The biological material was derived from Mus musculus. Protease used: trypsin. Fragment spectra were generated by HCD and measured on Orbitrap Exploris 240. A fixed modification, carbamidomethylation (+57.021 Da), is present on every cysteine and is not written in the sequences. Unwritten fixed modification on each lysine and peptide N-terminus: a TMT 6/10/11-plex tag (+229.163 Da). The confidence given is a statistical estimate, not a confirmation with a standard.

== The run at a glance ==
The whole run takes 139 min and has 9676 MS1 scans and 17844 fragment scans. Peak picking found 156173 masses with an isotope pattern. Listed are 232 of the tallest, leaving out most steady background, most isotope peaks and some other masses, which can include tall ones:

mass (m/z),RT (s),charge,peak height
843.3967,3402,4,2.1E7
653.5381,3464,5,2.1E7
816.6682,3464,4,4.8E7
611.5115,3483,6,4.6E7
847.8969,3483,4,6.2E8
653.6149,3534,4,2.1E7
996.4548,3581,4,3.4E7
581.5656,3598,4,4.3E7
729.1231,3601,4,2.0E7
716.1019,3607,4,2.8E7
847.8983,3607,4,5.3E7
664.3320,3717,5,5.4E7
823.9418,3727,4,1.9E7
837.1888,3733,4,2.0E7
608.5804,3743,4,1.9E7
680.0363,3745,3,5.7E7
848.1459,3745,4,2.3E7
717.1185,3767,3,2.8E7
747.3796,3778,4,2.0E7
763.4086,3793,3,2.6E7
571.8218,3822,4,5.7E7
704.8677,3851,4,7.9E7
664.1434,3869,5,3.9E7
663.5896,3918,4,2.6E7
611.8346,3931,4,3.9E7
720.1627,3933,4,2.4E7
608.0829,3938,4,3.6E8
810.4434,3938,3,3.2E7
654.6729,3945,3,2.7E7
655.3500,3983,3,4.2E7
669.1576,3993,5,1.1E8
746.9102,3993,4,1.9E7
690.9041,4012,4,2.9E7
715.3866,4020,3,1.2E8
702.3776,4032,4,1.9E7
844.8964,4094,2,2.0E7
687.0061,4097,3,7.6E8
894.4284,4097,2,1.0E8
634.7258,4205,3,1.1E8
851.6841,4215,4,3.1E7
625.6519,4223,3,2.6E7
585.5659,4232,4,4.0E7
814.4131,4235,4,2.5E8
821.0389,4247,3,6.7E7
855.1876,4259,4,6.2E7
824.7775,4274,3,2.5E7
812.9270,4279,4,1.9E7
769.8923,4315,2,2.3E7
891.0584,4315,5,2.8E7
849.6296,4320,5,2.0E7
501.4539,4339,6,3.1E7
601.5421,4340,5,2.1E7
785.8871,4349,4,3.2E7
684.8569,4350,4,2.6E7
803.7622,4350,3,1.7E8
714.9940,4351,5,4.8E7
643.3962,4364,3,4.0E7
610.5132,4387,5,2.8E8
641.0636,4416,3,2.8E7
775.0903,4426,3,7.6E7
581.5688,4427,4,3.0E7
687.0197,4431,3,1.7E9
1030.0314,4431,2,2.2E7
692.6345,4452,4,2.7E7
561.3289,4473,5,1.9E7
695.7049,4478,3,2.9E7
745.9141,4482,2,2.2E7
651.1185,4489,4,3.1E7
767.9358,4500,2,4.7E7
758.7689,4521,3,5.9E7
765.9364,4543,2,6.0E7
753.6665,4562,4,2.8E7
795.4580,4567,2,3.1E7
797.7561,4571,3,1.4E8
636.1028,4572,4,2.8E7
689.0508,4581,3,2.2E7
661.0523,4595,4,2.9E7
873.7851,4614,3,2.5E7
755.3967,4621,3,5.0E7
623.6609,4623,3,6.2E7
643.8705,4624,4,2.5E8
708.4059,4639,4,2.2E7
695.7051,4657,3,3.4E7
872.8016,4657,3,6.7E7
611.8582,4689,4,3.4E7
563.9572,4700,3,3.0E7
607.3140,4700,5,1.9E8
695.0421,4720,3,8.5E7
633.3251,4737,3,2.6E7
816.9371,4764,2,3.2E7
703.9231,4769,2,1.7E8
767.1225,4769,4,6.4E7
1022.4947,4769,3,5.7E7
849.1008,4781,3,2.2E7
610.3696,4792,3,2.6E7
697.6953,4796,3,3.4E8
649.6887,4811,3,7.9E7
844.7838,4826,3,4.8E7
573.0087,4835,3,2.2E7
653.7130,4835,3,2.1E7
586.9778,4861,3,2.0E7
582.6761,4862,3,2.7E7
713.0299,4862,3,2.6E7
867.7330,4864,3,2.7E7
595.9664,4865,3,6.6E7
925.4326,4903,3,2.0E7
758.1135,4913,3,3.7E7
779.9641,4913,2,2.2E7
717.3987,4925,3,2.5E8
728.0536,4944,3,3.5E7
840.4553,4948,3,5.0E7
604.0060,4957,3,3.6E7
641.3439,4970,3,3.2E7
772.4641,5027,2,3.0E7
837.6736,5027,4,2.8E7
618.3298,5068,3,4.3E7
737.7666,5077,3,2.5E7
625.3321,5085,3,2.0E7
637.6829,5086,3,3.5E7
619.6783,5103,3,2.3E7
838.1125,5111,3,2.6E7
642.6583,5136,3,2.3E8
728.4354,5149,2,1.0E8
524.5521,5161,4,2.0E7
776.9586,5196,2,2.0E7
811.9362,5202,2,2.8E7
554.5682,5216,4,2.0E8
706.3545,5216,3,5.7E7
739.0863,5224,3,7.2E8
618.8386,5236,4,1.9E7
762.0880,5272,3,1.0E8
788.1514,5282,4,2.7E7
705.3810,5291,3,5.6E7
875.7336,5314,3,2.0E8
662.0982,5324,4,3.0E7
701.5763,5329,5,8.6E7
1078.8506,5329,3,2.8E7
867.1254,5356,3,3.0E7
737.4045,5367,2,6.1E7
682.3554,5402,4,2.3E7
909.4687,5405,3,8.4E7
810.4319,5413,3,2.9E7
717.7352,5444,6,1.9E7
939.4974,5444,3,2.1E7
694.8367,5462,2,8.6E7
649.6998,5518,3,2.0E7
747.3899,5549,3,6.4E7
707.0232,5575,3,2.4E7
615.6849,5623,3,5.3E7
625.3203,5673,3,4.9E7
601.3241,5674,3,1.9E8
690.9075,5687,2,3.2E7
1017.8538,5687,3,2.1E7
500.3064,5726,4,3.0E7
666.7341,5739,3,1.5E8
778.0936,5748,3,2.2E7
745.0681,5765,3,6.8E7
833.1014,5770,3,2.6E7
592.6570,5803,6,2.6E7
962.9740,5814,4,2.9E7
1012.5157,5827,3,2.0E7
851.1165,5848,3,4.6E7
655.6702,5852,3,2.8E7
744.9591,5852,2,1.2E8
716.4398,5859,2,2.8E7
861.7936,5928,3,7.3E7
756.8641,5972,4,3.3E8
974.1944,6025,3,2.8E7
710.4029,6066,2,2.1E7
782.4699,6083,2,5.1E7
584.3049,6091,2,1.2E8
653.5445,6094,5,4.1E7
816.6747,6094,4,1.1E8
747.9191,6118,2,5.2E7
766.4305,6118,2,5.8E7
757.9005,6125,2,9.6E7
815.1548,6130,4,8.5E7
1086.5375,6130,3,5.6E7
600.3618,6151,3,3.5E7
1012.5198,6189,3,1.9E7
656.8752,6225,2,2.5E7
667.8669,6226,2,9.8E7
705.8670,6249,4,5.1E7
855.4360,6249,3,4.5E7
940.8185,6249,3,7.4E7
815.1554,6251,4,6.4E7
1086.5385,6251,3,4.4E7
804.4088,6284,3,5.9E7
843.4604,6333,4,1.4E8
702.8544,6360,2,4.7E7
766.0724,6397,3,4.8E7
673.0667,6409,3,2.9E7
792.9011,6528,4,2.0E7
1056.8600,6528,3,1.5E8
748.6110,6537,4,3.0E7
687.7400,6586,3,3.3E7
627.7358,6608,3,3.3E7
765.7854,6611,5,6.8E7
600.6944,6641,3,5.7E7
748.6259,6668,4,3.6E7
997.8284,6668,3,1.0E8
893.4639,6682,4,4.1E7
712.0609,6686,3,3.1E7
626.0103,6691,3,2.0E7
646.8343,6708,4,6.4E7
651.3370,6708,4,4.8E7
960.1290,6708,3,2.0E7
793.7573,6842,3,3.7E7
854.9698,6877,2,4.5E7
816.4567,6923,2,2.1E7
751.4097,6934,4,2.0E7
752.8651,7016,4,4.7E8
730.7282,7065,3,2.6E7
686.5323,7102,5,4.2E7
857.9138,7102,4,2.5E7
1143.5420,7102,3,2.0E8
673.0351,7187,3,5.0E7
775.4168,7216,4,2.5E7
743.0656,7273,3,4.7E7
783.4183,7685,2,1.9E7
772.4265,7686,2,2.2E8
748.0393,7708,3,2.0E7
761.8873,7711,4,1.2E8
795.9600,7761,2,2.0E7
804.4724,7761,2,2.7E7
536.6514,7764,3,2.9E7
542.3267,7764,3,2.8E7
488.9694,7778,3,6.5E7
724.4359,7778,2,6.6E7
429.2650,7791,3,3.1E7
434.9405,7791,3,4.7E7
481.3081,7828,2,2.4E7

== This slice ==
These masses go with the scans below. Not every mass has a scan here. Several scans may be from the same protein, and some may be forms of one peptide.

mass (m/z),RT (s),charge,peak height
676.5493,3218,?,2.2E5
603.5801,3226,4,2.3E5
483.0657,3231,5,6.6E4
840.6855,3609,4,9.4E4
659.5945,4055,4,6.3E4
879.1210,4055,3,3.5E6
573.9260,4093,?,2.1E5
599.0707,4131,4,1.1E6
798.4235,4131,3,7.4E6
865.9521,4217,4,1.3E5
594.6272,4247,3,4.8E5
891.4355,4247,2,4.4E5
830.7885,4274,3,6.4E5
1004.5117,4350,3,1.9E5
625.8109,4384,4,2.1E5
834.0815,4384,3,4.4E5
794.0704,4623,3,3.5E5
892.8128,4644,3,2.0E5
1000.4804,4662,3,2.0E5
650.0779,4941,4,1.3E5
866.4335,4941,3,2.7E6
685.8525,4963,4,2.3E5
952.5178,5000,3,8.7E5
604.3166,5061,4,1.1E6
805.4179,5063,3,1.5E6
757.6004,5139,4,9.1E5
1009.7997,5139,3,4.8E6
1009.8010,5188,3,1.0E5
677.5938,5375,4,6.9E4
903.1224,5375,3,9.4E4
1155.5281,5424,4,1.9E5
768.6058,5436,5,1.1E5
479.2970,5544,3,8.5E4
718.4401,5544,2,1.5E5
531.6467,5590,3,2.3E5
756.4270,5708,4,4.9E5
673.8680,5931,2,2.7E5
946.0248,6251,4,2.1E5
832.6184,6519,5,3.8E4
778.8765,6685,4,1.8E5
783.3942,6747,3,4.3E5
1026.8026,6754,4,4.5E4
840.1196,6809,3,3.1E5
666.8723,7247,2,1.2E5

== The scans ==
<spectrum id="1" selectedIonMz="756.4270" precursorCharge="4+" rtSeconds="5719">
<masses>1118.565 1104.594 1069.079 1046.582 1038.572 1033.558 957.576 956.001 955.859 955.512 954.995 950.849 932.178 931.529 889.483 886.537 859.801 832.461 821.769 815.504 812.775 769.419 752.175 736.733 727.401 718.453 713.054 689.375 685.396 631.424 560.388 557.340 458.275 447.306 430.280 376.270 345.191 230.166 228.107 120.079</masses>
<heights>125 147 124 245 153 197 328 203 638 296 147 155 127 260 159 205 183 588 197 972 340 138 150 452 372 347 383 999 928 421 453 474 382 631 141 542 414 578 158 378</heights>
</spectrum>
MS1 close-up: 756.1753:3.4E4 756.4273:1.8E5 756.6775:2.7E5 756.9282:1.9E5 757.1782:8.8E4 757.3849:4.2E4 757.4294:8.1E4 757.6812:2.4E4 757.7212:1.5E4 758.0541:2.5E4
Proposed peptides:
#1 DIVQFVPFRDFKDAAPSALAK: 99%
Source protein: Copine-6 (Cpne6, Q9Z140)
Peak assignments: imm F (120.08) | intact tag (230.17) | b1 (345.19) | y1 (376.27) | a2 (430.28) | y2 (447.31) | b2 (458.28) | b3 (557.34) | y3 (560.39) | y4 (631.42) | b4 (685.40) | b13^3+ (689.38) | b14^3+ (713.05) | y5 (718.45) | b15^3+ (736.73) | p-17^4+ (752.18) | y6 (815.50) | b18^3+ (821.77) | b5 (832.46) | y7 (886.54) | b6 (931.53) | y8 (957.58) | b13^2+ (1033.56) | y15^2+ (1046.58) | b14^2+ (1069.08) | b15^2+ (1104.59)

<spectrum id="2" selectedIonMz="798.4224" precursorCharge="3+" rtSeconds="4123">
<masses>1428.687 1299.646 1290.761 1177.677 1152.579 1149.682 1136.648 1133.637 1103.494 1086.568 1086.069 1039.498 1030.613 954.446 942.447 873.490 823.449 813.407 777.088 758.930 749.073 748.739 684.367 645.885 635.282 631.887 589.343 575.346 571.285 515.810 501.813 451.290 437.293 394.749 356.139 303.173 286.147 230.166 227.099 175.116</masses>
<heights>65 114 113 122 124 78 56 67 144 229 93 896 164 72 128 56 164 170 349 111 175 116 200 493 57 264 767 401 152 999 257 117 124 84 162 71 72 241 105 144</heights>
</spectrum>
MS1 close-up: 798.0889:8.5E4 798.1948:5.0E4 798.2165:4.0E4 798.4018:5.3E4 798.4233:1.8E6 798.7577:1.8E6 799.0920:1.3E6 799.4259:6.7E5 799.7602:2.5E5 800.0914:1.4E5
Proposed peptides:
#1 SNKLEFLPEEIGQM(ox)QR: 99%
Source protein: Leucine-rich repeat-containing protein 7 (Lrrc7, Q80TE7)
Peak assignments: y1 (175.12) | int(PE) (227.10) | intact tag (230.17) | y2-17 (286.15) | y2 (303.17) | int(PEE) (356.14) | b3^2+ (394.75) | b4^2+ (451.29) | b5^2+ (515.81) | y5-64 (571.29) | b6^2+ (589.34) | y5 (635.28) | b7^2+ (645.89) | y6-64 (684.37) | b9^2+ (758.93) | p-64^3+ (777.09) | y7-64 (813.41) | b10^2+ (823.45) | y8-64 (942.45) | b5 (1030.61) | y9-64 (1039.50) | y9 (1103.49) | a6 (1149.68) | y10-64 (1152.58) | b6 (1177.68) | b7 (1290.76) | y11-64 (1299.65) | y12-64 (1428.69)

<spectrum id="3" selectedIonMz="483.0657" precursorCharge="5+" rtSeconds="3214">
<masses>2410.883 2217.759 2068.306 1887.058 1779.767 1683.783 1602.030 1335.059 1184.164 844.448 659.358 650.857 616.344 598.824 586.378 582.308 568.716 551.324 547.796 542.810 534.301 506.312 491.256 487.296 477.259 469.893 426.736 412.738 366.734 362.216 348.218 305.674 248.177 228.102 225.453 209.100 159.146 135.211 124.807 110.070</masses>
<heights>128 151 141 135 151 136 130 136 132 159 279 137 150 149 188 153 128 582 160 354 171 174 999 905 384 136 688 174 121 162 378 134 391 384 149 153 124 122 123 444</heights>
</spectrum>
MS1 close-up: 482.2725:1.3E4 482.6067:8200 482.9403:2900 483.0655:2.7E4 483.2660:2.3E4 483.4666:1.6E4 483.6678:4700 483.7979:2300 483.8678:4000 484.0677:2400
Proposed peptides:
#1 HATALEELSEQLEQAKR: 90%
Source protein: Myosin-10 (Myh10, Q61879)
Peak assignments: imm H (110.07) | b4^2+ (305.67) | b5^2+ (362.22) | b6^2+ (426.74) | y6^2+ (487.30) | b7^2+ (491.26) | y7-17^2+ (542.81) | b8^2+ (547.80) | y7^2+ (551.32) | b9-18^2+ (582.31) | y3-17 (586.38) | y9^2+ (659.36)

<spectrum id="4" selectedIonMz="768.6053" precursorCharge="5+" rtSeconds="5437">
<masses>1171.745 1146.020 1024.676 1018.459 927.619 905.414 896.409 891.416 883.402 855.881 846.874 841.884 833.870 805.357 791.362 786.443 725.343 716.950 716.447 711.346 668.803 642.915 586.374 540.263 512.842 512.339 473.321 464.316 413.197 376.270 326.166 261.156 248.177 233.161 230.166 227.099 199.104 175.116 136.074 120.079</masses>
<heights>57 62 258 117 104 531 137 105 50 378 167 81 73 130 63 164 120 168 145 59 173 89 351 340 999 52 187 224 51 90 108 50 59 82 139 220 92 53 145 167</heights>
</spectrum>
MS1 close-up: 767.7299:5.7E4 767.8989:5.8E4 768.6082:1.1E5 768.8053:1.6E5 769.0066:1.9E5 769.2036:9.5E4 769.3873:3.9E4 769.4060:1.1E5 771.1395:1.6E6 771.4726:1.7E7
Proposed peptides:
#1 DCGCKPCICTVPEVSSVFIFPPKPK: 99%
Source protein: Igh protein (Igh, I6L985)
Peak assignments: imm F (120.08) | int(PE-28) (199.10) | int(PE) (227.10) | intact tag (230.17) | int(FI-28) (233.16) | int(FI) (261.16) | int(VPE) (326.17) | y1 (376.27) | int(PEVS) (413.20) | y4^2+ (464.32) | y2 (473.32) | y5^2+ (512.84) | b5^2+ (540.26) | y6^2+ (586.37) | y7^2+ (642.92) | b7^2+ (668.80) | y8^2+ (716.45) | y8^2+ M+1 (716.95) | b8^2+ (725.34) | b9^2+ (805.36) | b10-18^2+ (846.87) | b10^2+ (855.88) | b11-18^2+ (896.41) | b11^2+ (905.41) | y4 (927.62) | b13^2+ (1018.46) | y5 (1024.68) | b16-18^2+ (1146.02) | y6 (1171.75)

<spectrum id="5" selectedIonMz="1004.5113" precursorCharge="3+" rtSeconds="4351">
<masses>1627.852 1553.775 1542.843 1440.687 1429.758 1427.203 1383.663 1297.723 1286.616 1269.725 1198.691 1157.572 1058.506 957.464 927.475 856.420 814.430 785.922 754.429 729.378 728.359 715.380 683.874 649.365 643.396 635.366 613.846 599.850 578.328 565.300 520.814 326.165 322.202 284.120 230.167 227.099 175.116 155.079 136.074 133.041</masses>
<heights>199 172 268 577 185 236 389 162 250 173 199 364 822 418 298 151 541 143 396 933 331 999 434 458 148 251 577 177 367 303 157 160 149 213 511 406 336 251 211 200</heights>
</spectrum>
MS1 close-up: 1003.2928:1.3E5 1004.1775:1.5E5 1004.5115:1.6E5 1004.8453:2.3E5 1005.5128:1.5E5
Proposed peptides:
#1 GLSRQPSLSAACLGPEVTTQYGGLYR as its M+1 isotope: 99%
Source protein: Acylamino-acid-releasing enzyme (Apeh, Q8R146)
Peak assignments: imm C(cam) (133.04) | imm Y (136.07) | int(GP) (155.08) | y1 (175.12) | int(PE) (227.10) | intact tag (230.17) | int(GPE) (284.12) | b4^2+ (322.20) | int(PEV) (326.17) | y5 (565.30) | b9^2+ (578.33) | b10^2+ (613.85) | b4 (643.40) | b11^2+ (649.37) | y6 (728.36) | b12^2+ (729.38) | b5-17 (754.43) | b13^2+ (785.92) | b14^2+ (814.43) | y7 (856.42) | b16^2+ (927.48) | y8 (957.46) | y9 (1058.51) | y10 (1157.57) | a11 (1269.73) | y11 (1286.62) | b11 (1297.72) | y12 (1383.66) | y13 (1440.69) | y14 (1553.78) | b14 (1627.85)

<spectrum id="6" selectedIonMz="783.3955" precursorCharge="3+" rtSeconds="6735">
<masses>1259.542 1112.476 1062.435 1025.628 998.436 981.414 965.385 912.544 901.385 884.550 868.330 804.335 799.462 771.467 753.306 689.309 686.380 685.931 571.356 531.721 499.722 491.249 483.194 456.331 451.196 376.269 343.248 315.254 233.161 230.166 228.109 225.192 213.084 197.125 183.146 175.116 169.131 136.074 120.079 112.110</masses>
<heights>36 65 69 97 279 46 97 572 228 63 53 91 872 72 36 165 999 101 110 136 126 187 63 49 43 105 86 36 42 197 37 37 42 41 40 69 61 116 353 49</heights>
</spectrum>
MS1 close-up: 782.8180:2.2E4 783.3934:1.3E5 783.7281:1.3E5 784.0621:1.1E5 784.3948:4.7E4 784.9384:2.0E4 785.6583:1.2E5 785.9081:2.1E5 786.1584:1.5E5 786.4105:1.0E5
Proposed peptides:
#1 LLDDIIIFNPPDM(ox)DSQTR: 99%
Source protein: Ectopic P granules protein 5 homolog (Epg5, Q80TA9)
Peak assignments: imm F (120.08) | y1 (175.12) | int(PD) (213.08) | intact tag (230.17) | a1 (315.25) | b1 (343.25) | y8-64^2+ (451.20) | b2 (456.33) | y8^2+ (483.19) | y4 (491.25) | y9-64^2+ (499.72) | y9^2+ (531.72) | b3 (571.36) | b4 (686.38) | y6-64 (689.31) | y6 (753.31) | a5 (771.47) | b5 (799.46) | y7-64 (804.34) | y7 (868.33) | a6 (884.55) | y8-64 (901.39) | b6 (912.54) | y8 (965.39) | y9-64 (998.44) | b7 (1025.63) | y9 (1062.44) | y10-64 (1112.48) | y11-64 (1259.54)

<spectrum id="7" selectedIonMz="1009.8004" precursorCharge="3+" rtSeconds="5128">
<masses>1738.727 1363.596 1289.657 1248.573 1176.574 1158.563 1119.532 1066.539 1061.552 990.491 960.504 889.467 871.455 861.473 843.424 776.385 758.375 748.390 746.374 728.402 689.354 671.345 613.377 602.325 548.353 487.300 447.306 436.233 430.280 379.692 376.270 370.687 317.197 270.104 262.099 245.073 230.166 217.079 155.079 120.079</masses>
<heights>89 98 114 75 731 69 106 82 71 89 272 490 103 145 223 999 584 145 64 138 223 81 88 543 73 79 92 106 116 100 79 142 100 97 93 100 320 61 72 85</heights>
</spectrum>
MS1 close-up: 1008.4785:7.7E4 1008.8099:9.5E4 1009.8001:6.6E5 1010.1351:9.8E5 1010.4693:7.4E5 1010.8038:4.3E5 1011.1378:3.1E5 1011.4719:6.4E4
Proposed peptides:
#1 SLGDSSLATDLPSAKDDFEEDNNE: 99%
Source protein: Isoform 3 of Ankyrin-2 (Ank2, Q8C8R3-3)
Peak assignments: imm F (120.08) | int(TD) (217.08) | intact tag (230.17) | y2-17 (245.07) | y2 (262.10) | b1 (317.20) | b2 (430.28) | b3 (487.30) | b4 (602.33) | int(PSAK) (613.38) | b5-18 (671.35) | b5 (689.35) | int(PSAKD) (728.40) | a6 (748.39) | b6-18 (758.38) | b6 (776.39) | int(PSAKDD) (843.42) | a7 (861.47) | b7-18 (871.46) | b7 (889.47) | b8 (960.50) | b9 (1061.55) | b17^2+ (1066.54) | b10-18 (1158.56) | b10 (1176.57) | b11 (1289.66) | y13 (1738.73)

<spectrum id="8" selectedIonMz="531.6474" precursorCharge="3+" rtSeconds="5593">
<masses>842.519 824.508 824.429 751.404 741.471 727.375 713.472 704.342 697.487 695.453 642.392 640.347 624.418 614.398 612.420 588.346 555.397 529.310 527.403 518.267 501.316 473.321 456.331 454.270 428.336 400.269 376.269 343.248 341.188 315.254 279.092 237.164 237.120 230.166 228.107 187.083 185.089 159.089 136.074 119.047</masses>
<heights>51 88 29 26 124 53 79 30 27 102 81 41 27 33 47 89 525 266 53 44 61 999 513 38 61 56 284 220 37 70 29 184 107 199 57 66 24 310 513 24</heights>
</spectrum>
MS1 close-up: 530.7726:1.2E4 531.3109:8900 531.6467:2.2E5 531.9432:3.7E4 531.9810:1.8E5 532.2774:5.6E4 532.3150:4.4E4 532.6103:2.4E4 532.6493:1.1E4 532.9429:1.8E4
Proposed peptides:
#1 LLVWTYDPK: 99%
Source protein: Gamma-tubulin complex component 3 (Tubgcp3, P58854)
Peak assignments: imm Y (136.07) | imm W (159.09) | intact tag (230.17) | y2^2+ (237.16) | int(YD) (279.09) | a1 (315.25) | b1 (343.25) | y1 (376.27) | a2 (428.34) | b2 (456.33) | y2 (473.32) | a3 (527.40) | b3 (555.40) | y3 (588.35) | b4 (741.47) | y4 (751.40) | b5-18 (824.51) | b5 (842.52)

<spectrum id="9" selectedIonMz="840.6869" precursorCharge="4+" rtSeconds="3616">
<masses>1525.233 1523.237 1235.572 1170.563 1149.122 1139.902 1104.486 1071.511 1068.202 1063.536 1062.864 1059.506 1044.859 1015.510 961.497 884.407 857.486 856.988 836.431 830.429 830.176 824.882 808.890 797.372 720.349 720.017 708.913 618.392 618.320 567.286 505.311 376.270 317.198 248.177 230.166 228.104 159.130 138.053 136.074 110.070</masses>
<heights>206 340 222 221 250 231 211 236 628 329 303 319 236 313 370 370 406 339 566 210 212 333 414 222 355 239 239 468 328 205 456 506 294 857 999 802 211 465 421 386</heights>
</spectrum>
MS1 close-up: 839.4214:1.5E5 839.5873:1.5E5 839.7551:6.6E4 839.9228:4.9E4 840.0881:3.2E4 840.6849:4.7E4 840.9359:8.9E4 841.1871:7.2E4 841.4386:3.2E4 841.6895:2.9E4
Proposed peptides:
#1 SYSTESYGASQTRPVSARPTMAALLEK: 90%
Source protein: Leucine-rich repeat-containing protein 7 (Lrrc7, Q80TE7)
Peak assignments: imm Y (136.07) | intact tag (230.17) | b1 (317.20) | y1 (376.27) | y2 (505.31) | b3 (567.29) | y3 (618.39) | b18^3+ (720.02) | b18^3+ M+1 (720.35) | b5 (797.37) | p-17^4+ (836.43) | y14^2+ (856.99) | y14^2+ M+1 (857.49) | b6 (884.41) | b8 (1104.49) | b21-17^2+ (1235.57)

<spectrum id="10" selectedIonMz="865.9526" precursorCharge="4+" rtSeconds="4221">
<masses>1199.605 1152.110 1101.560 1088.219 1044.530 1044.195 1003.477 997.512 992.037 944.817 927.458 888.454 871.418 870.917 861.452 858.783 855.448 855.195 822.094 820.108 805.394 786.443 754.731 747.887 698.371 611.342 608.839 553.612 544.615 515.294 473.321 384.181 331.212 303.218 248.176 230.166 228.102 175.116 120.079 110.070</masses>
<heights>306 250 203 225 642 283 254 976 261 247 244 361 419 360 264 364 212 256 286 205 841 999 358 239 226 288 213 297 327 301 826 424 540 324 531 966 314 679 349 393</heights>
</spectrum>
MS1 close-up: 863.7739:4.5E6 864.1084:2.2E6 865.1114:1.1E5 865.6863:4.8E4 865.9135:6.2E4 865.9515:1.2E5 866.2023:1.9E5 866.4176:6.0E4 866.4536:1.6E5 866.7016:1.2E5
Proposed peptides:
#1 TPSPFEDRTAFPSKLETTPTTSPLPER: 90%
Source protein: Leucine-rich repeat-containing protein 7 (Lrrc7, Q80TE7)
Peak assignments: imm F (120.08) | y1 (175.12) | intact tag (230.17) | a1 (303.22) | b1 (331.21) | y3-17 (384.18) | b3 (515.29) | y5 (611.34) | y6 (698.37) | b16^3+ (754.73) | y20^3+ (820.11) | b18^3+ (822.09) | p-18^4+ (861.45) | b6 (888.45) | y16^2+ (992.04) | y9 (997.51) | b7 (1003.48) | y26^3+ (1044.20) | y26^3+ M+1 (1044.53) | y11 (1199.61)

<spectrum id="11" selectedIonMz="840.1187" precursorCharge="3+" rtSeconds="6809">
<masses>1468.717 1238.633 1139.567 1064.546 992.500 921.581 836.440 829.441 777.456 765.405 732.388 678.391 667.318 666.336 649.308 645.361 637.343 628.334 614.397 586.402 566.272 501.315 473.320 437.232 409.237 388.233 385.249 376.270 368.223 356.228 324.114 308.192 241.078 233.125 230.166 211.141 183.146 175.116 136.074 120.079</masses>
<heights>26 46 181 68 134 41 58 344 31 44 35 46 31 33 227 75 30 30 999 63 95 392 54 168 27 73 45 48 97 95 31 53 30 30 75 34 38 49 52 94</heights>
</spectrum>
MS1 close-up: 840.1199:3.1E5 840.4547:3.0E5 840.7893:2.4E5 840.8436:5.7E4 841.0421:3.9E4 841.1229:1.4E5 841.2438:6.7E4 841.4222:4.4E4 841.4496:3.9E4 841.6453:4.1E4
Proposed peptides:
#1 SALIPPLEETVFYPSPYPIR: 99%
Source protein: Presenilin-associated rhomboid-like protein, mitochondrial (Parl, Q5XJY4)
Peak assignments: imm F (120.08) | imm Y (136.07) | y1 (175.12) | int(IP-28) (183.15) | int(IP) (211.14) | intact tag (230.17) | int(IPP) (308.19) | y3-17 (368.22) | y3 (385.25) | b2 (388.23) | int(PPLE) (437.23) | a3 (473.32) | b3 (501.32) | int(PPLEE) (566.27) | a4 (586.40) | b4 (614.40) | y5-17 (628.33) | y5 (645.36) | int(PPLEET) (667.32) | y6 (732.39) | y7 (829.44) | b7 (921.58) | y8 (992.50) | y9 (1139.57) | y10 (1238.63) | y12 (1468.72)

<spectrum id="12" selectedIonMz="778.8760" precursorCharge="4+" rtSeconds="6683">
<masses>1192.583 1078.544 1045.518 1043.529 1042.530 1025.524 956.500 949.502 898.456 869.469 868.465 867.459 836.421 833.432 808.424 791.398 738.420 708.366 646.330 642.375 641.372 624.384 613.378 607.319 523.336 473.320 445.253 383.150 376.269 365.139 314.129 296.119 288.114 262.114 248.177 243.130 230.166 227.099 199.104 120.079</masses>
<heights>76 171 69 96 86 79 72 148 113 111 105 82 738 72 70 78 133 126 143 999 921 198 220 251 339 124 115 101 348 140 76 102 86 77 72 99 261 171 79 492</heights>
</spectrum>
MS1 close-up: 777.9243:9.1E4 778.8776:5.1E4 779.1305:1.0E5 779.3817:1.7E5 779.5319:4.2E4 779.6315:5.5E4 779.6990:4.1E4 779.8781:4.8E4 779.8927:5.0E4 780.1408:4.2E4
Proposed peptides:
#1 VYDTQLENVEAFGGLSDFCNTFK: 99%
Source protein: Dysferlin (Dysf, Q9ESD7)
Peak assignments: imm F (120.08) | intact tag (230.17) | int(LE) (243.13) | int(FGG) (262.11) | y1 (376.27) | y2 (523.34) | b3 (607.32) | y3 (624.38) | b4 (708.37) | y4 (738.42) | a5 (808.42) | b5 (836.42) | y5 (898.46) | b6 (949.50) | y6 (1045.52) | b7 (1078.54) | b8 (1192.58)

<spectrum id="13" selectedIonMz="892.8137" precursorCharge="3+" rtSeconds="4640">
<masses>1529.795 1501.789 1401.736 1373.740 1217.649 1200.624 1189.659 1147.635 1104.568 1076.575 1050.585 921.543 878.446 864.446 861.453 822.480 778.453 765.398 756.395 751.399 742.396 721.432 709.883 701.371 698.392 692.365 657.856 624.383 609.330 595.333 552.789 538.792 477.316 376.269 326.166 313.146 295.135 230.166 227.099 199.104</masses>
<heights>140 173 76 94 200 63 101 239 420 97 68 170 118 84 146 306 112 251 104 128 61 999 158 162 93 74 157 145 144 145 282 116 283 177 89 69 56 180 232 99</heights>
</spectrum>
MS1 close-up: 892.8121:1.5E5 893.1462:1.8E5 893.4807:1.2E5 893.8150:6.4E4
Proposed peptides:
#1 SERLYPELPSQPEVTPFTK: 99%
Source protein: Ectopic P granules protein 5 homolog (Epg5, Q80TA9)
Peak assignments: int(TP) (199.10) | int(PE) (227.10) | intact tag (230.17) | int(PSQ-18) (295.14) | int(PSQ) (313.15) | int(PEV) (326.17) | y1 (376.27) | y2 (477.32) | b7^2+ (552.79) | b8^2+ (609.33) | y3 (624.38) | b9^2+ (657.86) | b10-18^2+ (692.37) | b4-17 (698.39) | b10^2+ (701.37) | y4 (721.43) | b11-18^2+ (756.40) | b11^2+ (765.40) | y5 (822.48) | b5-17 (861.45) | b13^2+ (878.45) | y6 (921.54) | y7 (1050.59) | a7 (1076.58) | b7 (1104.57) | y8 (1147.64) | a8 (1189.66) | b8-17 (1200.62) | b8 (1217.65) | a10 (1373.74) | b10 (1401.74) | a11 (1501.79) | b11 (1529.80)

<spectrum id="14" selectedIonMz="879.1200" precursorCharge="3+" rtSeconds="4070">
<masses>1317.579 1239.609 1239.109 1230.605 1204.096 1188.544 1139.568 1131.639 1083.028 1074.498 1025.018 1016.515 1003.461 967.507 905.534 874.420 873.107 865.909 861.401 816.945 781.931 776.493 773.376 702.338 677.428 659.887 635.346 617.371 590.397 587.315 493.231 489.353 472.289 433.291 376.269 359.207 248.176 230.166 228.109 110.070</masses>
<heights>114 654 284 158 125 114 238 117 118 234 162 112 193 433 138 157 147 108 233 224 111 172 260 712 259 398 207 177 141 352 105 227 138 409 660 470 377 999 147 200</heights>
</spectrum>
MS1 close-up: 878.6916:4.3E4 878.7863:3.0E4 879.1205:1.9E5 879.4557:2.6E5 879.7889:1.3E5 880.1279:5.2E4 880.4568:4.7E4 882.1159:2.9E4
Proposed peptides:
#1 ELDDATEANEGLSREVSTLK: 99%
Source protein: Myosin-10 (Myh10, Q61879)
Peak assignments: intact tag (230.17) | b1 (359.21) | y1 (376.27) | b2 (472.29) | y2 (489.35) | b3 (587.32) | y3 (590.40) | y10^2+ (659.89) | y4 (677.43) | b4 (702.34) | b5 (773.38) | y5 (776.49) | y13^2+ (816.95) | b14^2+ (865.91) | p-18^3+ (873.11) | b6 (874.42) | y6 (905.53) | y16^2+ (967.51) | b7 (1003.46) | y17-17^2+ (1016.52) | y17^2+ (1025.02) | b8 (1074.50) | y8-17 (1131.64) | b9 (1188.54) | b10 (1317.58)

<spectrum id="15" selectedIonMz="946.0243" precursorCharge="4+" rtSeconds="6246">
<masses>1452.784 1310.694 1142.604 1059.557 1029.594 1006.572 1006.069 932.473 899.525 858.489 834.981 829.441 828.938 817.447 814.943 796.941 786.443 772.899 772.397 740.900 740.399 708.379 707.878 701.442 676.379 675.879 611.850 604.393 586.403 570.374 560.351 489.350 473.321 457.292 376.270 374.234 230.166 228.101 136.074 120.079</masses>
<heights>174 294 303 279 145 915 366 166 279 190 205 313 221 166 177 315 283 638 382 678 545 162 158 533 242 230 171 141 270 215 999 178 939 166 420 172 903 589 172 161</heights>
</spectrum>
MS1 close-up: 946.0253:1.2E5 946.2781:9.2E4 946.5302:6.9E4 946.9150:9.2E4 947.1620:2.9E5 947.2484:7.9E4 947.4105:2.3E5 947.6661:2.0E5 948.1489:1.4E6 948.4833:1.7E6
Proposed peptides:
#1 LREFM(ox)PPGLQELIPFVKPAPIDQEPSK as its M+1 isotope: 90%
Source protein: Serine--tRNA ligase, cytoplasmic (Sars1, P26638)
Peak assignments: imm F (120.08) | intact tag (230.17) | y1 (376.27) | y3 (560.35) | int(FVK) (604.39) | int(PFVK) (701.44) | b10^2+ (707.88) | b10^2+ M+1 (708.38) | b11^2+ (772.40) | b11^2+ M+1 (772.90) | y5 (817.45) | b12^2+ (828.94) | b12^2+ M+1 (829.44) | b5-64 (858.49) | y6 (932.47) | y14^2+ (1006.07) | y14^2+ M+1 (1006.57) | y8 (1142.60) | y10 (1310.69)

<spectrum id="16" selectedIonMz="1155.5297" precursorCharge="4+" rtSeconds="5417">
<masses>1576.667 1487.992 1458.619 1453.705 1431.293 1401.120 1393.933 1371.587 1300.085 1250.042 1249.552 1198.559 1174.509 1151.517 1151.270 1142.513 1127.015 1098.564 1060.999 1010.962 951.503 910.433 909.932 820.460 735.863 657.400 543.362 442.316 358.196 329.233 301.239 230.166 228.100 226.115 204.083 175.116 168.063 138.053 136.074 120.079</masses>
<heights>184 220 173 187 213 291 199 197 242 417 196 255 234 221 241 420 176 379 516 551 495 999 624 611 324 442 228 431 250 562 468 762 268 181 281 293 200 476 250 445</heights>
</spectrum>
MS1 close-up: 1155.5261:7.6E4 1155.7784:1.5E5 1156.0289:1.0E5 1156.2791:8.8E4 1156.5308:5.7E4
Proposed peptides:
#1 VLTNYMFPQQPRGDEDFQSDSDSFNPTLWEEQRQQR as its M+1 isotope: 90%
Source protein: Leucine-rich repeat-containing protein 7 (Lrrc7, Q80TE7)
Peak assignments: imm F (120.08) | imm Y (136.07) | y1 (175.12) | int(PQ) (226.12) | intact tag (230.17) | a1 (301.24) | b1 (329.23) | y5^2+ (358.20) | b2 (442.32) | b3 (543.36) | b4 (657.40) | y11^2+ (735.86) | b5 (820.46) | y14^2+ (909.93) | y14^2+ M+1 (910.43) | b6 (951.50) | y16^2+ (1010.96) | b16^2+ (1061.00) | b7 (1098.56) | y8-17 (1142.51) | b18^2+ (1198.56) | y20^2+ (1249.55) | y22^2+ (1371.59) | y11-17 (1453.71)

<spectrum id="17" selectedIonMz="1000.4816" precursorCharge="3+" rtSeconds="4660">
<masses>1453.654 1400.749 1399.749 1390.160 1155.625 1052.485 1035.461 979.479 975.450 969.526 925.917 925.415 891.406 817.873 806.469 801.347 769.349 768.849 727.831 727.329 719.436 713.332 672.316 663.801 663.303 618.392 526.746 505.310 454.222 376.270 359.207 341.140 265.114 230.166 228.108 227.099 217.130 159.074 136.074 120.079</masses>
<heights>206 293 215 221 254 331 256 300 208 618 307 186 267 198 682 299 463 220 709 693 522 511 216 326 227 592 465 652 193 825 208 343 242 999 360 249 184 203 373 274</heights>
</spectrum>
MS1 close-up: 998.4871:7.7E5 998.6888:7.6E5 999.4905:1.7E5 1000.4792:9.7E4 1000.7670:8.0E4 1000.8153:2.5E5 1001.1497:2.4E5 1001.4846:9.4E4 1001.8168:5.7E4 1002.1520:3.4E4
Proposed peptides:
#1 EVYRCDICQM(ox)PFSVYSTLEK: 99%
Source protein: B-cell lymphoma/leukemia 11B (Bcl11b, Q99PV8)
Peak assignments: imm F (120.08) | imm Y (136.07) | intact tag (230.17) | b1 (359.21) | y1 (376.27) | y2 (505.31) | b6^2+ (526.75) | y3 (618.39) | b8^2+ (663.30) | b8^2+ M+1 (663.80) | y4 (719.44) | b9^2+ (727.33) | b9^2+ M+1 (727.83) | y5 (806.47) | y6 (969.53) | b6-17 (1035.46) | b6 (1052.49) | y8 (1155.63) | y10 (1399.75) | y10 M+1 (1400.75) | b9 (1453.65)

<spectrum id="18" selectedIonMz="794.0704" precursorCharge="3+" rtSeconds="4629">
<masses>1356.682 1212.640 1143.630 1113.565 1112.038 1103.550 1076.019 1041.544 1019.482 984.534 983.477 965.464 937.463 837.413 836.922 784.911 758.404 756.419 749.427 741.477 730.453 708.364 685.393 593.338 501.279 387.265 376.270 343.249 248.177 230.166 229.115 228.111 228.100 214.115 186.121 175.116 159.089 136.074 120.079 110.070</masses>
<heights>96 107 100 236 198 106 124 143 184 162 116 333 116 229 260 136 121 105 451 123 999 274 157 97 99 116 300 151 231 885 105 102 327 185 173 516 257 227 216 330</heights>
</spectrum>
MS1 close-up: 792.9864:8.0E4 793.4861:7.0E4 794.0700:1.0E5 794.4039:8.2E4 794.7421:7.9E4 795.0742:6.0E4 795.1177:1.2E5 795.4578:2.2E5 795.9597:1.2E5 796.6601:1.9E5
Proposed peptides:
#1 LYSDEQWVEVERTEVLR: 90%
Source protein: Copine-6 (Cpne6, Q9Z140)
Peak assignments: imm Y (136.07) | imm W (159.09) | y1 (175.12) | intact tag (230.17) | b1 (343.25) | y3 (387.27) | y8^2+ (501.28) | b3 (593.34) | b4 (708.36) | y6-17 (756.42) | y13^2+ (836.92) | b5 (837.41) | a6 (937.46) | b6 (965.46) | y8-17 (984.53) | y16^2+ (1019.48) | b16^2+ (1103.55) | y9-17 (1113.57) | y10-17 (1212.64)

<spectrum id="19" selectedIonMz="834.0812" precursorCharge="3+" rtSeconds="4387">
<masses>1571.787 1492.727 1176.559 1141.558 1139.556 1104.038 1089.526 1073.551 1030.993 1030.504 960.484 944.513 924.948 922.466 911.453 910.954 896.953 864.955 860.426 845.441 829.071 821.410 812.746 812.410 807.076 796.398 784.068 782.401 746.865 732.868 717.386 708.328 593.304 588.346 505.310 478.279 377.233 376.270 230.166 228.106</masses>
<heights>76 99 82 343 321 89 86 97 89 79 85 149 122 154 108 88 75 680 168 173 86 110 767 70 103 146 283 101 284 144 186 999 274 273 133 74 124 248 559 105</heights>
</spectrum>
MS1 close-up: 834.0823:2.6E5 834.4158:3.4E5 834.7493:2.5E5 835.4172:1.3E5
Proposed peptides:
#1 FTDDLRESVAEVQEM(ox)EK: 99%
Source protein: IQ motif and SEC7 domain-containing protein 1 (Iqsec1, Q8R0S2)
Peak assignments: intact tag (230.17) | y1 (376.27) | b1 (377.23) | b2 (478.28) | y2 (505.31) | y3-64 (588.35) | b3 (593.30) | b4 (708.33) | y4-64 (717.39) | b11^2+ (746.87) | b12^2+ (796.40) | p-64^3+ (812.75) | b5 (821.41) | y5-64 (845.44) | b13^2+ (860.43) | y13-64^2+ (864.96) | y13^2+ (896.95) | b14^2+ (924.95) | y6-64 (944.51) | b6-17 (960.48) | y7-64 (1073.55) | b7-17 (1089.53) | b8-17 (1176.56) | b11 (1492.73)

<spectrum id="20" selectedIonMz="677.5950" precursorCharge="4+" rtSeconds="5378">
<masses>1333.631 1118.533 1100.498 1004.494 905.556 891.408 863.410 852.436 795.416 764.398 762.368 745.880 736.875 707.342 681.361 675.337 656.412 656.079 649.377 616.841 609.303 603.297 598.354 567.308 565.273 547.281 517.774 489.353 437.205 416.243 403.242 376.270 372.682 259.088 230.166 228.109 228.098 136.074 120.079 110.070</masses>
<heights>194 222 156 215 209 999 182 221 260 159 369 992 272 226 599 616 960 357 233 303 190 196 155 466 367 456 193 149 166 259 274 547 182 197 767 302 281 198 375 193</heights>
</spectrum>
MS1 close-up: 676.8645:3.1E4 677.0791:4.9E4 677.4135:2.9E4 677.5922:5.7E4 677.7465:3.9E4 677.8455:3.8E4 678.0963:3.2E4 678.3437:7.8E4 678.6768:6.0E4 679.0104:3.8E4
Proposed peptides:
#1 WMQSELNVEEVVNDRSWK: 99%
Source protein: Protein MIX23 (Mix23, Q8R3Q6)
Peak assignments: intact tag (230.17) | int(EE) (259.09) | y1 (376.27) | y4^2+ (403.24) | b1 (416.24) | y6^2+ (517.77) | b2 (547.28) | y7^2+ (567.31) | y8^2+ (616.84) | y3 (649.38) | b3 (675.34) | y9^2+ (681.36) | y10-18^2+ (736.88) | y10^2+ (745.88) | b4 (762.37) | y11^2+ (795.42) | y12^2+ (852.44) | a5 (863.41) | b5 (891.41) | b6 (1004.49) | b7 (1118.53)

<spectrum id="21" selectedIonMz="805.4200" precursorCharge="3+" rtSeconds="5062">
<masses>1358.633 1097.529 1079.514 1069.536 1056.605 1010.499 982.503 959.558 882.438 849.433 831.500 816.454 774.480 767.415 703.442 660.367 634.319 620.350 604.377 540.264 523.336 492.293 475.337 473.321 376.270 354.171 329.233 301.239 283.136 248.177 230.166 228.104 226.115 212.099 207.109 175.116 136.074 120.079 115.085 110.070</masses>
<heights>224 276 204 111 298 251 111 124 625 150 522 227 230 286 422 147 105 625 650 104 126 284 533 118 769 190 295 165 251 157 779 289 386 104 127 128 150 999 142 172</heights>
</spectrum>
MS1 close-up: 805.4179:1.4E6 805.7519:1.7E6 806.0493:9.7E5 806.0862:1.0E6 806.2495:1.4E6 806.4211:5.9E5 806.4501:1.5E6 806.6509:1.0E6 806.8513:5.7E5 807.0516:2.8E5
Proposed peptides:
#1 VYQFDQSFNPQGAVEVK: 99%
Source protein: Leucine-rich repeat-containing protein 7 (Lrrc7, Q80TE7)
Peak assignments: imm F (120.08) | imm Y (136.07) | int(NP) (212.10) | int(PQ) (226.12) | intact tag (230.17) | int(PQG) (283.14) | a1 (301.24) | b1 (329.23) | int(PQGA) (354.17) | y1 (376.27) | y2 (475.34) | b2 (492.29) | y3 (604.38) | b3 (620.35) | y4 (703.44) | b4 (767.42) | y5 (774.48) | y6 (831.50) | b5 (882.44) | y7 (959.56) | a6 (982.50) | b6 (1010.50) | y8 (1056.61) | a7 (1069.54) | b7-18 (1079.51) | b7 (1097.53) | b9 (1358.63)

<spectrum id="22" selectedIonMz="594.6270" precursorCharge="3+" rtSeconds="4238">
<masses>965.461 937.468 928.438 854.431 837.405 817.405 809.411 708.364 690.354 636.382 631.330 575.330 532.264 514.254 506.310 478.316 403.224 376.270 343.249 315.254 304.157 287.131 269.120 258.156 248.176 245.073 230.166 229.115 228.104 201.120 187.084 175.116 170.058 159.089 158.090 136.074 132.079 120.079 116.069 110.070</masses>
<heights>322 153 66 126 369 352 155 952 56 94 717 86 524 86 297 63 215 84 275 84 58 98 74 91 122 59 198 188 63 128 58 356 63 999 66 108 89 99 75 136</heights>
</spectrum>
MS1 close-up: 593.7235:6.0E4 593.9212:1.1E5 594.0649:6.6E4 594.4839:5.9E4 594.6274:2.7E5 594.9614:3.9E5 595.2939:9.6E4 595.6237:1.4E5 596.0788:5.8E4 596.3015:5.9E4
Relative to scan 18, the neutral mass is about 598.33 Da lighter. The peaks in common include that scan's b1, b4, b5, b6 and y1.
Proposed peptides:
#1 LYSDEQWVEVER: 99%
Source protein: Copine-6 (Cpne6, Q9Z140)
Peak assignments: imm Y (136.07) | y1-17 (158.09) | imm W (159.09) | y1 (175.12) | int(VE-28) (201.12) | int(VE) (229.12) | intact tag (230.17) | int(DE) (245.07) | y2-17 (287.13) | y2 (304.16) | a1 (315.25) | b1 (343.25) | y3 (403.22) | a2 (478.32) | b2 (506.31) | y4-18 (514.25) | y4 (532.26) | b3-18 (575.33) | y5 (631.33) | b4-18 (690.35) | b4 (708.36) | a5 (809.41) | y6 (817.41) | b5 (837.41) | y7-17 (928.44) | a6 (937.47) | b6 (965.46)

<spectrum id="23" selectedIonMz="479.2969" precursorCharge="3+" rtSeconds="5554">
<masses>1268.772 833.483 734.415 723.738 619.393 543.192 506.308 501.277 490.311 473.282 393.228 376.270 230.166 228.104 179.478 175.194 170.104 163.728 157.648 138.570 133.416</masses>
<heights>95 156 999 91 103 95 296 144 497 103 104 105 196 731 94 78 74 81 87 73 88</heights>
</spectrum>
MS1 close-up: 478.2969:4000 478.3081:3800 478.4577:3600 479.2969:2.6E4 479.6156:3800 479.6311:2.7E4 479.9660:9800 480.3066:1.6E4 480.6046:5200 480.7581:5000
Proposed peptides:
#1 YLLDVLNK: 99%
Source protein: Gamma-tubulin complex component 3 (Tubgcp3, P58854)
Peak assignments: intact tag (230.17) | y1 (376.27) | b1 (393.23) | y2 (490.31) | b2 (506.31) | b3 (619.39) | b4 (734.42) | b5 (833.48)

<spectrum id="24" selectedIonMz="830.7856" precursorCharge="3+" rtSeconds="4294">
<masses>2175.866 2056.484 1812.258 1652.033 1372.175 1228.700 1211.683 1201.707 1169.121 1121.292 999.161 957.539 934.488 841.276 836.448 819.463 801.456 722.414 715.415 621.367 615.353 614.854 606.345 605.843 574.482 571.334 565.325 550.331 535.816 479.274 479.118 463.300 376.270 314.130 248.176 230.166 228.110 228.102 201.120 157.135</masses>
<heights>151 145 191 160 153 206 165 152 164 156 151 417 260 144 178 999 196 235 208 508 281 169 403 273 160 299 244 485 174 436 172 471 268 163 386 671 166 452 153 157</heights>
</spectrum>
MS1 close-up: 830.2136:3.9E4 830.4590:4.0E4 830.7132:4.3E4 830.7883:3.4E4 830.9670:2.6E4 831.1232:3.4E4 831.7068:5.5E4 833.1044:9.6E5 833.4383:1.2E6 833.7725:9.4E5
Proposed peptides:
#1 RLTDLEIASLSQDPTASSK: 99%
Source protein: Ectopic P granules protein 5 homolog (Epg5, Q80TA9)
Peak assignments: int(SL) (201.12) | intact tag (230.17) | int(DPT) (314.13) | y1 (376.27) | y2 (463.30) | b6^2+ (479.27) | b7^2+ (535.82) | y3 (550.33) | b8^2+ (571.33) | b9-18^2+ (605.84) | b9-18^2+ M+1 (606.35) | b9^2+ (614.85) | y4 (621.37) | b4 (715.42) | y5 (722.41) | y6-18 (801.46) | y6 (819.46) | b13^2+ (836.45) | y7 (934.49) | b6 (957.54) | b9 (1228.70)

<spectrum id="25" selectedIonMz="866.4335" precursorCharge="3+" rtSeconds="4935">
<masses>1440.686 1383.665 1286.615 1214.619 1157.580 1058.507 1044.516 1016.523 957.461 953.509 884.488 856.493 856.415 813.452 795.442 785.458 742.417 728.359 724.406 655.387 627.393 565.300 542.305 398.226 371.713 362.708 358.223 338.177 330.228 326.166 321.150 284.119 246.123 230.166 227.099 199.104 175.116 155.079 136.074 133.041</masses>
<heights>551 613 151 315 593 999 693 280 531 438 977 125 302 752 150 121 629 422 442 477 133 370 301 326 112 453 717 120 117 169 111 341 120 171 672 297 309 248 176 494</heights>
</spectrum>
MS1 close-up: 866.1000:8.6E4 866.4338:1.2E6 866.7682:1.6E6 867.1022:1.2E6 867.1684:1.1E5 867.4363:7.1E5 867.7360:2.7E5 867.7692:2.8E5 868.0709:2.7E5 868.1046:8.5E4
Proposed peptides:
#1 QPSLSAACLGPEVTTQYGGLYR: 99%
Source protein: Acylamino-acid-releasing enzyme (Apeh, Q8R146)
Peak assignments: imm C(cam) (133.04) | imm Y (136.07) | int(GP) (155.08) | y1 (175.12) | int(PE-28) (199.10) | int(PE) (227.10) | intact tag (230.17) | int(GPE) (284.12) | y2-17 (321.15) | int(PEV) (326.17) | a1 (330.23) | y2 (338.18) | b1 (358.22) | b3 (542.31) | y5 (565.30) | a4 (627.39) | b4 (655.39) | b5-18 (724.41) | y6 (728.36) | b5 (742.42) | a6 (785.46) | b6-18 (795.44) | b6 (813.45) | y7 (856.42) | a7 (856.49) | b7 (884.49) | y8 (957.46) | a8 (1016.52) | b8 (1044.52) | y9 (1058.51) | y10 (1157.58) | b10 (1214.62) | y11 (1286.62) | y12 (1383.67) | y13 (1440.69)

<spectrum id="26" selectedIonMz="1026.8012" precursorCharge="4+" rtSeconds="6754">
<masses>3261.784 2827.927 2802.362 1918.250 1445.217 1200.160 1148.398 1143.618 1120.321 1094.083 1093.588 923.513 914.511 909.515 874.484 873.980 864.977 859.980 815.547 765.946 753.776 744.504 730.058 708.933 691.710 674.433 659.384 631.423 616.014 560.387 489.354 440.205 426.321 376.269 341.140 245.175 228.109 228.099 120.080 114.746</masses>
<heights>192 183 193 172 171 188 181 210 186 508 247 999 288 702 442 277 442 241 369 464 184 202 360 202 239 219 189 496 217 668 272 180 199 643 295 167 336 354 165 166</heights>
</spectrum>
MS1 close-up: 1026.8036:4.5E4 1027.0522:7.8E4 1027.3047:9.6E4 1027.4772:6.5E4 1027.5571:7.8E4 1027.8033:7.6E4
Proposed peptides:
#1 KKEAVGDDESVPENVLNFDDLTADALAALK: 90%
Source protein: Serine--tRNA ligase, cytoplasmic (Sars1, P26638)
Peak assignments: imm F (120.08) | int(PEN) (341.14) | y1 (376.27) | int(VPEN) (440.21) | y2 (489.35) | y3 (560.39) | b11^3+ (616.01) | y4 (631.42) | y5 (744.50) | b8^2+ (765.95) | y6 (815.55) | b10-18^2+ (864.98) | b10^2+ (873.98) | b10^2+ M+1 (874.48) | b11-18^2+ (914.51) | b11^2+ (923.51) | b14^2+ (1093.59) | b14^2+ M+1 (1094.08)

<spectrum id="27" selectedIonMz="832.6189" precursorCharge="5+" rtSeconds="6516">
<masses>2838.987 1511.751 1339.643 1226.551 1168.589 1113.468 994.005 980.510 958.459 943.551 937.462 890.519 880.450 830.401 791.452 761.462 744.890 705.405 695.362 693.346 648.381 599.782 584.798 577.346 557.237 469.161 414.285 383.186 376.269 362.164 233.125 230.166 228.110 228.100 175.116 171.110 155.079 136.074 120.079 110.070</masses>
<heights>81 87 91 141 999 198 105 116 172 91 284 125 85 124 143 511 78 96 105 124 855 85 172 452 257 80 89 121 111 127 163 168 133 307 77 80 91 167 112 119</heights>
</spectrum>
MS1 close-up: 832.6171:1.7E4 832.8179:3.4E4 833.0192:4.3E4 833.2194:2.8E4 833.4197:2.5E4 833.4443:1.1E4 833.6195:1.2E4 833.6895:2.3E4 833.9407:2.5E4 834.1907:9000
Proposed peptides:
#1 ALYAIPGLDYVSHEDILPYTSTDQVPIQHELFER: 90%
Source protein: Polymerase delta-interacting protein 2 (Poldip2, Q91VA6)
Peak assignments: imm H (110.07) | imm F (120.08) | imm Y (136.07) | int(PG) (155.08) | int(GL) (171.11) | y1 (175.12) | intact tag (230.17) | int(PYT) (362.16) | int(PGLD) (383.19) | b2 (414.29) | int(SHED) (469.16) | b3 (577.35) | y9^2+ (584.80) | b4 (648.38) | y5 (693.35) | b5 (761.46) | y6 (830.40) | b15^2+ (937.46) | y7 (958.46) | b16^2+ (994.01) | y9 (1168.59)

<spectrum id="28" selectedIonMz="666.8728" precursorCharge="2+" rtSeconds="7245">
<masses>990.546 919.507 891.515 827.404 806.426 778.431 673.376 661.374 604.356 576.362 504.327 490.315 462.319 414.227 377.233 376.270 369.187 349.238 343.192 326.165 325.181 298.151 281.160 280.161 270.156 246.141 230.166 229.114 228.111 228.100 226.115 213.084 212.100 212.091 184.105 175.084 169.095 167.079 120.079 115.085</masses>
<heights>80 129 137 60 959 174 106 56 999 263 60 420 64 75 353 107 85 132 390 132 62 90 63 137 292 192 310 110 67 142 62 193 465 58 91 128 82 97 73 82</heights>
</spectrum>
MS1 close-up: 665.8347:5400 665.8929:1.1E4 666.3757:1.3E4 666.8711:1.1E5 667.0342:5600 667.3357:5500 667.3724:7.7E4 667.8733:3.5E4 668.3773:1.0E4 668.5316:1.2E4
Proposed peptides:
#1 FLNW(ox)IAPNL: 90%
Source protein: Mitochondrial carnitine/acylcarnitine carrier protein (Slc25a20, Q9Z2Z6)
Peak assignments: imm F (120.08) | int(AP) (169.10) | int(PN-28) (184.11) | int(PN) (212.10) | y2-17 (229.11) | intact tag (230.17) | y2 (246.14) | y3-18 (325.18) | y3-17 (326.17) | y3 (343.19) | a1 (349.24) | b1 (377.23) | y4 (414.23) | a2 (462.32) | b2 (490.32) | a3 (576.36) | b3 (604.36) | a4 (778.43) | b4 (806.43) | a5 (891.52) | b5 (919.51) | b6 (990.55)

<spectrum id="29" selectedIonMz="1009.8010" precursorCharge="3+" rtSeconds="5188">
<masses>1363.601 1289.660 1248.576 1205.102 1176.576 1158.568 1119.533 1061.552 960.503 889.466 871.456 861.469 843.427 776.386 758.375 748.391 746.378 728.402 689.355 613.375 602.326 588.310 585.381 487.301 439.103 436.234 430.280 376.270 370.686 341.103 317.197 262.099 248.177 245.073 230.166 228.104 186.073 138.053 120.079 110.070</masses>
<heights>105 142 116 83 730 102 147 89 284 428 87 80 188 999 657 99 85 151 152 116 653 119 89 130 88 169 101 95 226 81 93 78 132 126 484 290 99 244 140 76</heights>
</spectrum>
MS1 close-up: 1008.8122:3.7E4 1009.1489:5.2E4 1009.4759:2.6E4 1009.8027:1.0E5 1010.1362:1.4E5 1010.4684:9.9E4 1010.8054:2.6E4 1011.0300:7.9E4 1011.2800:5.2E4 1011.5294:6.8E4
The same precursor as scan 7. Recurring here: that scan's b5, b6, b7, b8, b9, b10, b11 and y2.
Proposed peptides:
#1 SLGDSSLATDLPSAKDDFEEDNNE: 99%
Source protein: Isoform 3 of Ankyrin-2 (Ank2, Q8C8R3-3)
Peak assignments: imm F (120.08) | intact tag (230.17) | y2-17 (245.07) | y2 (262.10) | b1 (317.20) | b2 (430.28) | b3 (487.30) | int(KDD) (588.31) | b4 (602.33) | int(PSAK) (613.38) | b5 (689.36) | int(PSAKD) (728.40) | a6 (748.39) | b6-18 (758.38) | b6 (776.39) | int(PSAKDD) (843.43) | a7 (861.47) | b7-18 (871.46) | b7 (889.47) | b8 (960.50) | b9 (1061.55) | b10-18 (1158.57) | b10 (1176.58) | b11 (1289.66)

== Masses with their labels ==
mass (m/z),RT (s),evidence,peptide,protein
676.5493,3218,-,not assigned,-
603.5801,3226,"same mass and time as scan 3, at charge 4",HATALEELSEQLEQAKR,Myh10
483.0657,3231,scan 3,HATALEELSEQLEQAKR,Myh10
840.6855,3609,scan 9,SYSTESYGASQTRPVSARPTMAALLEK,Lrrc7
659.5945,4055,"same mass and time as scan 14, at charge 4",ELDDATEANEGLSREVSTLK,Myh10
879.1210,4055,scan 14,ELDDATEANEGLSREVSTLK,Myh10
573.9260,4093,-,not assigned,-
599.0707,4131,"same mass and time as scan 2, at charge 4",SNKLEFLPEEIGQM(ox)QR,Lrrc7
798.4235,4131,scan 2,SNKLEFLPEEIGQM(ox)QR,Lrrc7
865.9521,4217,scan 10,TPSPFEDRTAFPSKLETTPTTSPLPER,Lrrc7
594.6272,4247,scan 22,LYSDEQWVEVER,Cpne6
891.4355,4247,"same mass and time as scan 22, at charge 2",LYSDEQWVEVER,Cpne6
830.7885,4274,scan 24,RLTDLEIASLSQDPTASSK,Epg5
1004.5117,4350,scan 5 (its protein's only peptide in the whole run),GLSRQPSLSAACLGPEVTTQYGGLYR as its M+1 isotope,Apeh (rests on one peptide)
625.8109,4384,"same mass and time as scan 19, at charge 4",FTDDLRESVAEVQEM(ox)EK,Iqsec1
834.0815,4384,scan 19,FTDDLRESVAEVQEM(ox)EK,Iqsec1
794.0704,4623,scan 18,LYSDEQWVEVERTEVLR,Cpne6
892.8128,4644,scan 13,SERLYPELPSQPEVTPFTK,Epg5
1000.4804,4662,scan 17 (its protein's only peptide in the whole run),EVYRCDICQM(ox)PFSVYSTLEK,Bcl11b (rests on one peptide)
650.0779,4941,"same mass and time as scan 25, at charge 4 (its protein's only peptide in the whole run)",QPSLSAACLGPEVTTQYGGLYR,Apeh (rests on one peptide)
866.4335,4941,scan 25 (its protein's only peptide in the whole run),QPSLSAACLGPEVTTQYGGLYR,Apeh (rests on one peptide)
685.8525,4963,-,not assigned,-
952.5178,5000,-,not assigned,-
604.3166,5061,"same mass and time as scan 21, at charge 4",VYQFDQSFNPQGAVEVK,Lrrc7
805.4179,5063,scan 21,VYQFDQSFNPQGAVEVK,Lrrc7
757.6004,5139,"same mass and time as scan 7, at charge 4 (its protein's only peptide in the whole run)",SLGDSSLATDLPSAKDDFEEDNNE,Ank2 (rests on one peptide)
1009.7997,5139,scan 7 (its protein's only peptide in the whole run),SLGDSSLATDLPSAKDDFEEDNNE,Ank2 (rests on one peptide)
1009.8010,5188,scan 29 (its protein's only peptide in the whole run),SLGDSSLATDLPSAKDDFEEDNNE,Ank2 (rests on one peptide)
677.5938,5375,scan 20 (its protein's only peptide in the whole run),WMQSELNVEEVVNDRSWK,Mix23 (rests on one peptide)
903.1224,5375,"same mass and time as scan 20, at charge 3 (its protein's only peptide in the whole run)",WMQSELNVEEVVNDRSWK,Mix23 (rests on one peptide)
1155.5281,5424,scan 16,VLTNYMFPQQPRGDEDFQSDSDSFNPTLWEEQRQQR as its M+1 isotope,Lrrc7
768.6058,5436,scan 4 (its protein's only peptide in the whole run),DCGCKPCICTVPEVSSVFIFPPKPK,Igh (rests on one peptide)
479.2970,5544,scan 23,YLLDVLNK,Tubgcp3
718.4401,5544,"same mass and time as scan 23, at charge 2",YLLDVLNK,Tubgcp3
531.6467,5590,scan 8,LLVWTYDPK,Tubgcp3
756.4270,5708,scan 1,DIVQFVPFRDFKDAAPSALAK,Cpne6
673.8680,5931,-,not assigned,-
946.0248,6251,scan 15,LREFM(ox)PPGLQELIPFVKPAPIDQEPSK as its M+1 isotope,Sars1
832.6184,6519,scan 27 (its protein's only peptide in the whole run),ALYAIPGLDYVSHEDILPYTSTDQVPIQHELFER,Poldip2 (rests on one peptide)
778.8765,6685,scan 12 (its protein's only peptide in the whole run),VYDTQLENVEAFGGLSDFCNTFK,Dysf (rests on one peptide)
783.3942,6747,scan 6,LLDDIIIFNPPDM(ox)DSQTR,Epg5
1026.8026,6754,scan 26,KKEAVGDDESVPENVLNFDDLTADALAALK,Sars1
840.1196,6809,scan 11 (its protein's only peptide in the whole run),SALIPPLEETVFYPSPYPIR,Parl (rests on one peptide)
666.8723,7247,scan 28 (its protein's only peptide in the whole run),FLNW(ox)IAPNL,Slc25a20 (rests on one peptide)

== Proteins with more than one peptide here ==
- Scans 1, 18 and 22: 3 peptides of Copine-6 (Cpne6, Q9Z140). These scans cover residues 48-64 and 500-520 of its 557 residues.
- Scans 2, 9, 10, 16 and 21: 5 peptides of Leucine-rich repeat-containing protein 7 (Lrrc7, Q80TE7). These scans cover residues 354-369, 421-456, 848-874, 1027-1043 and 1204-1230 of its 1490 residues.
- Scans 3 and 14: 2 peptides of Myosin-10 (Myh10, Q61879). These scans cover residues 1201-1217 and 1906-1925 of its 1976 residues.
- Scans 5 and 25: 2 peptides of Acylamino-acid-releasing enzyme (Apeh, Q8R146). These scans cover residues 19-44 of its 732 residues.
- Scans 6, 13 and 24: 3 peptides of Ectopic P granules protein 5 homolog (Epg5, Q80TA9). These scans cover residues 234-252, 1930-1948 and 2238-2255 of its 2572 residues.
- Scans 8 and 23: 2 peptides of Gamma-tubulin complex component 3 (Tubgcp3, P58854). These scans cover residues 365-373 and 542-549 of its 905 residues.
- Scans 15 and 26: 2 peptides of Serine--tRNA ligase, cytoplasmic (Sars1, P26638). These scans cover residues 70-99 and 456-482 of its 512 residues.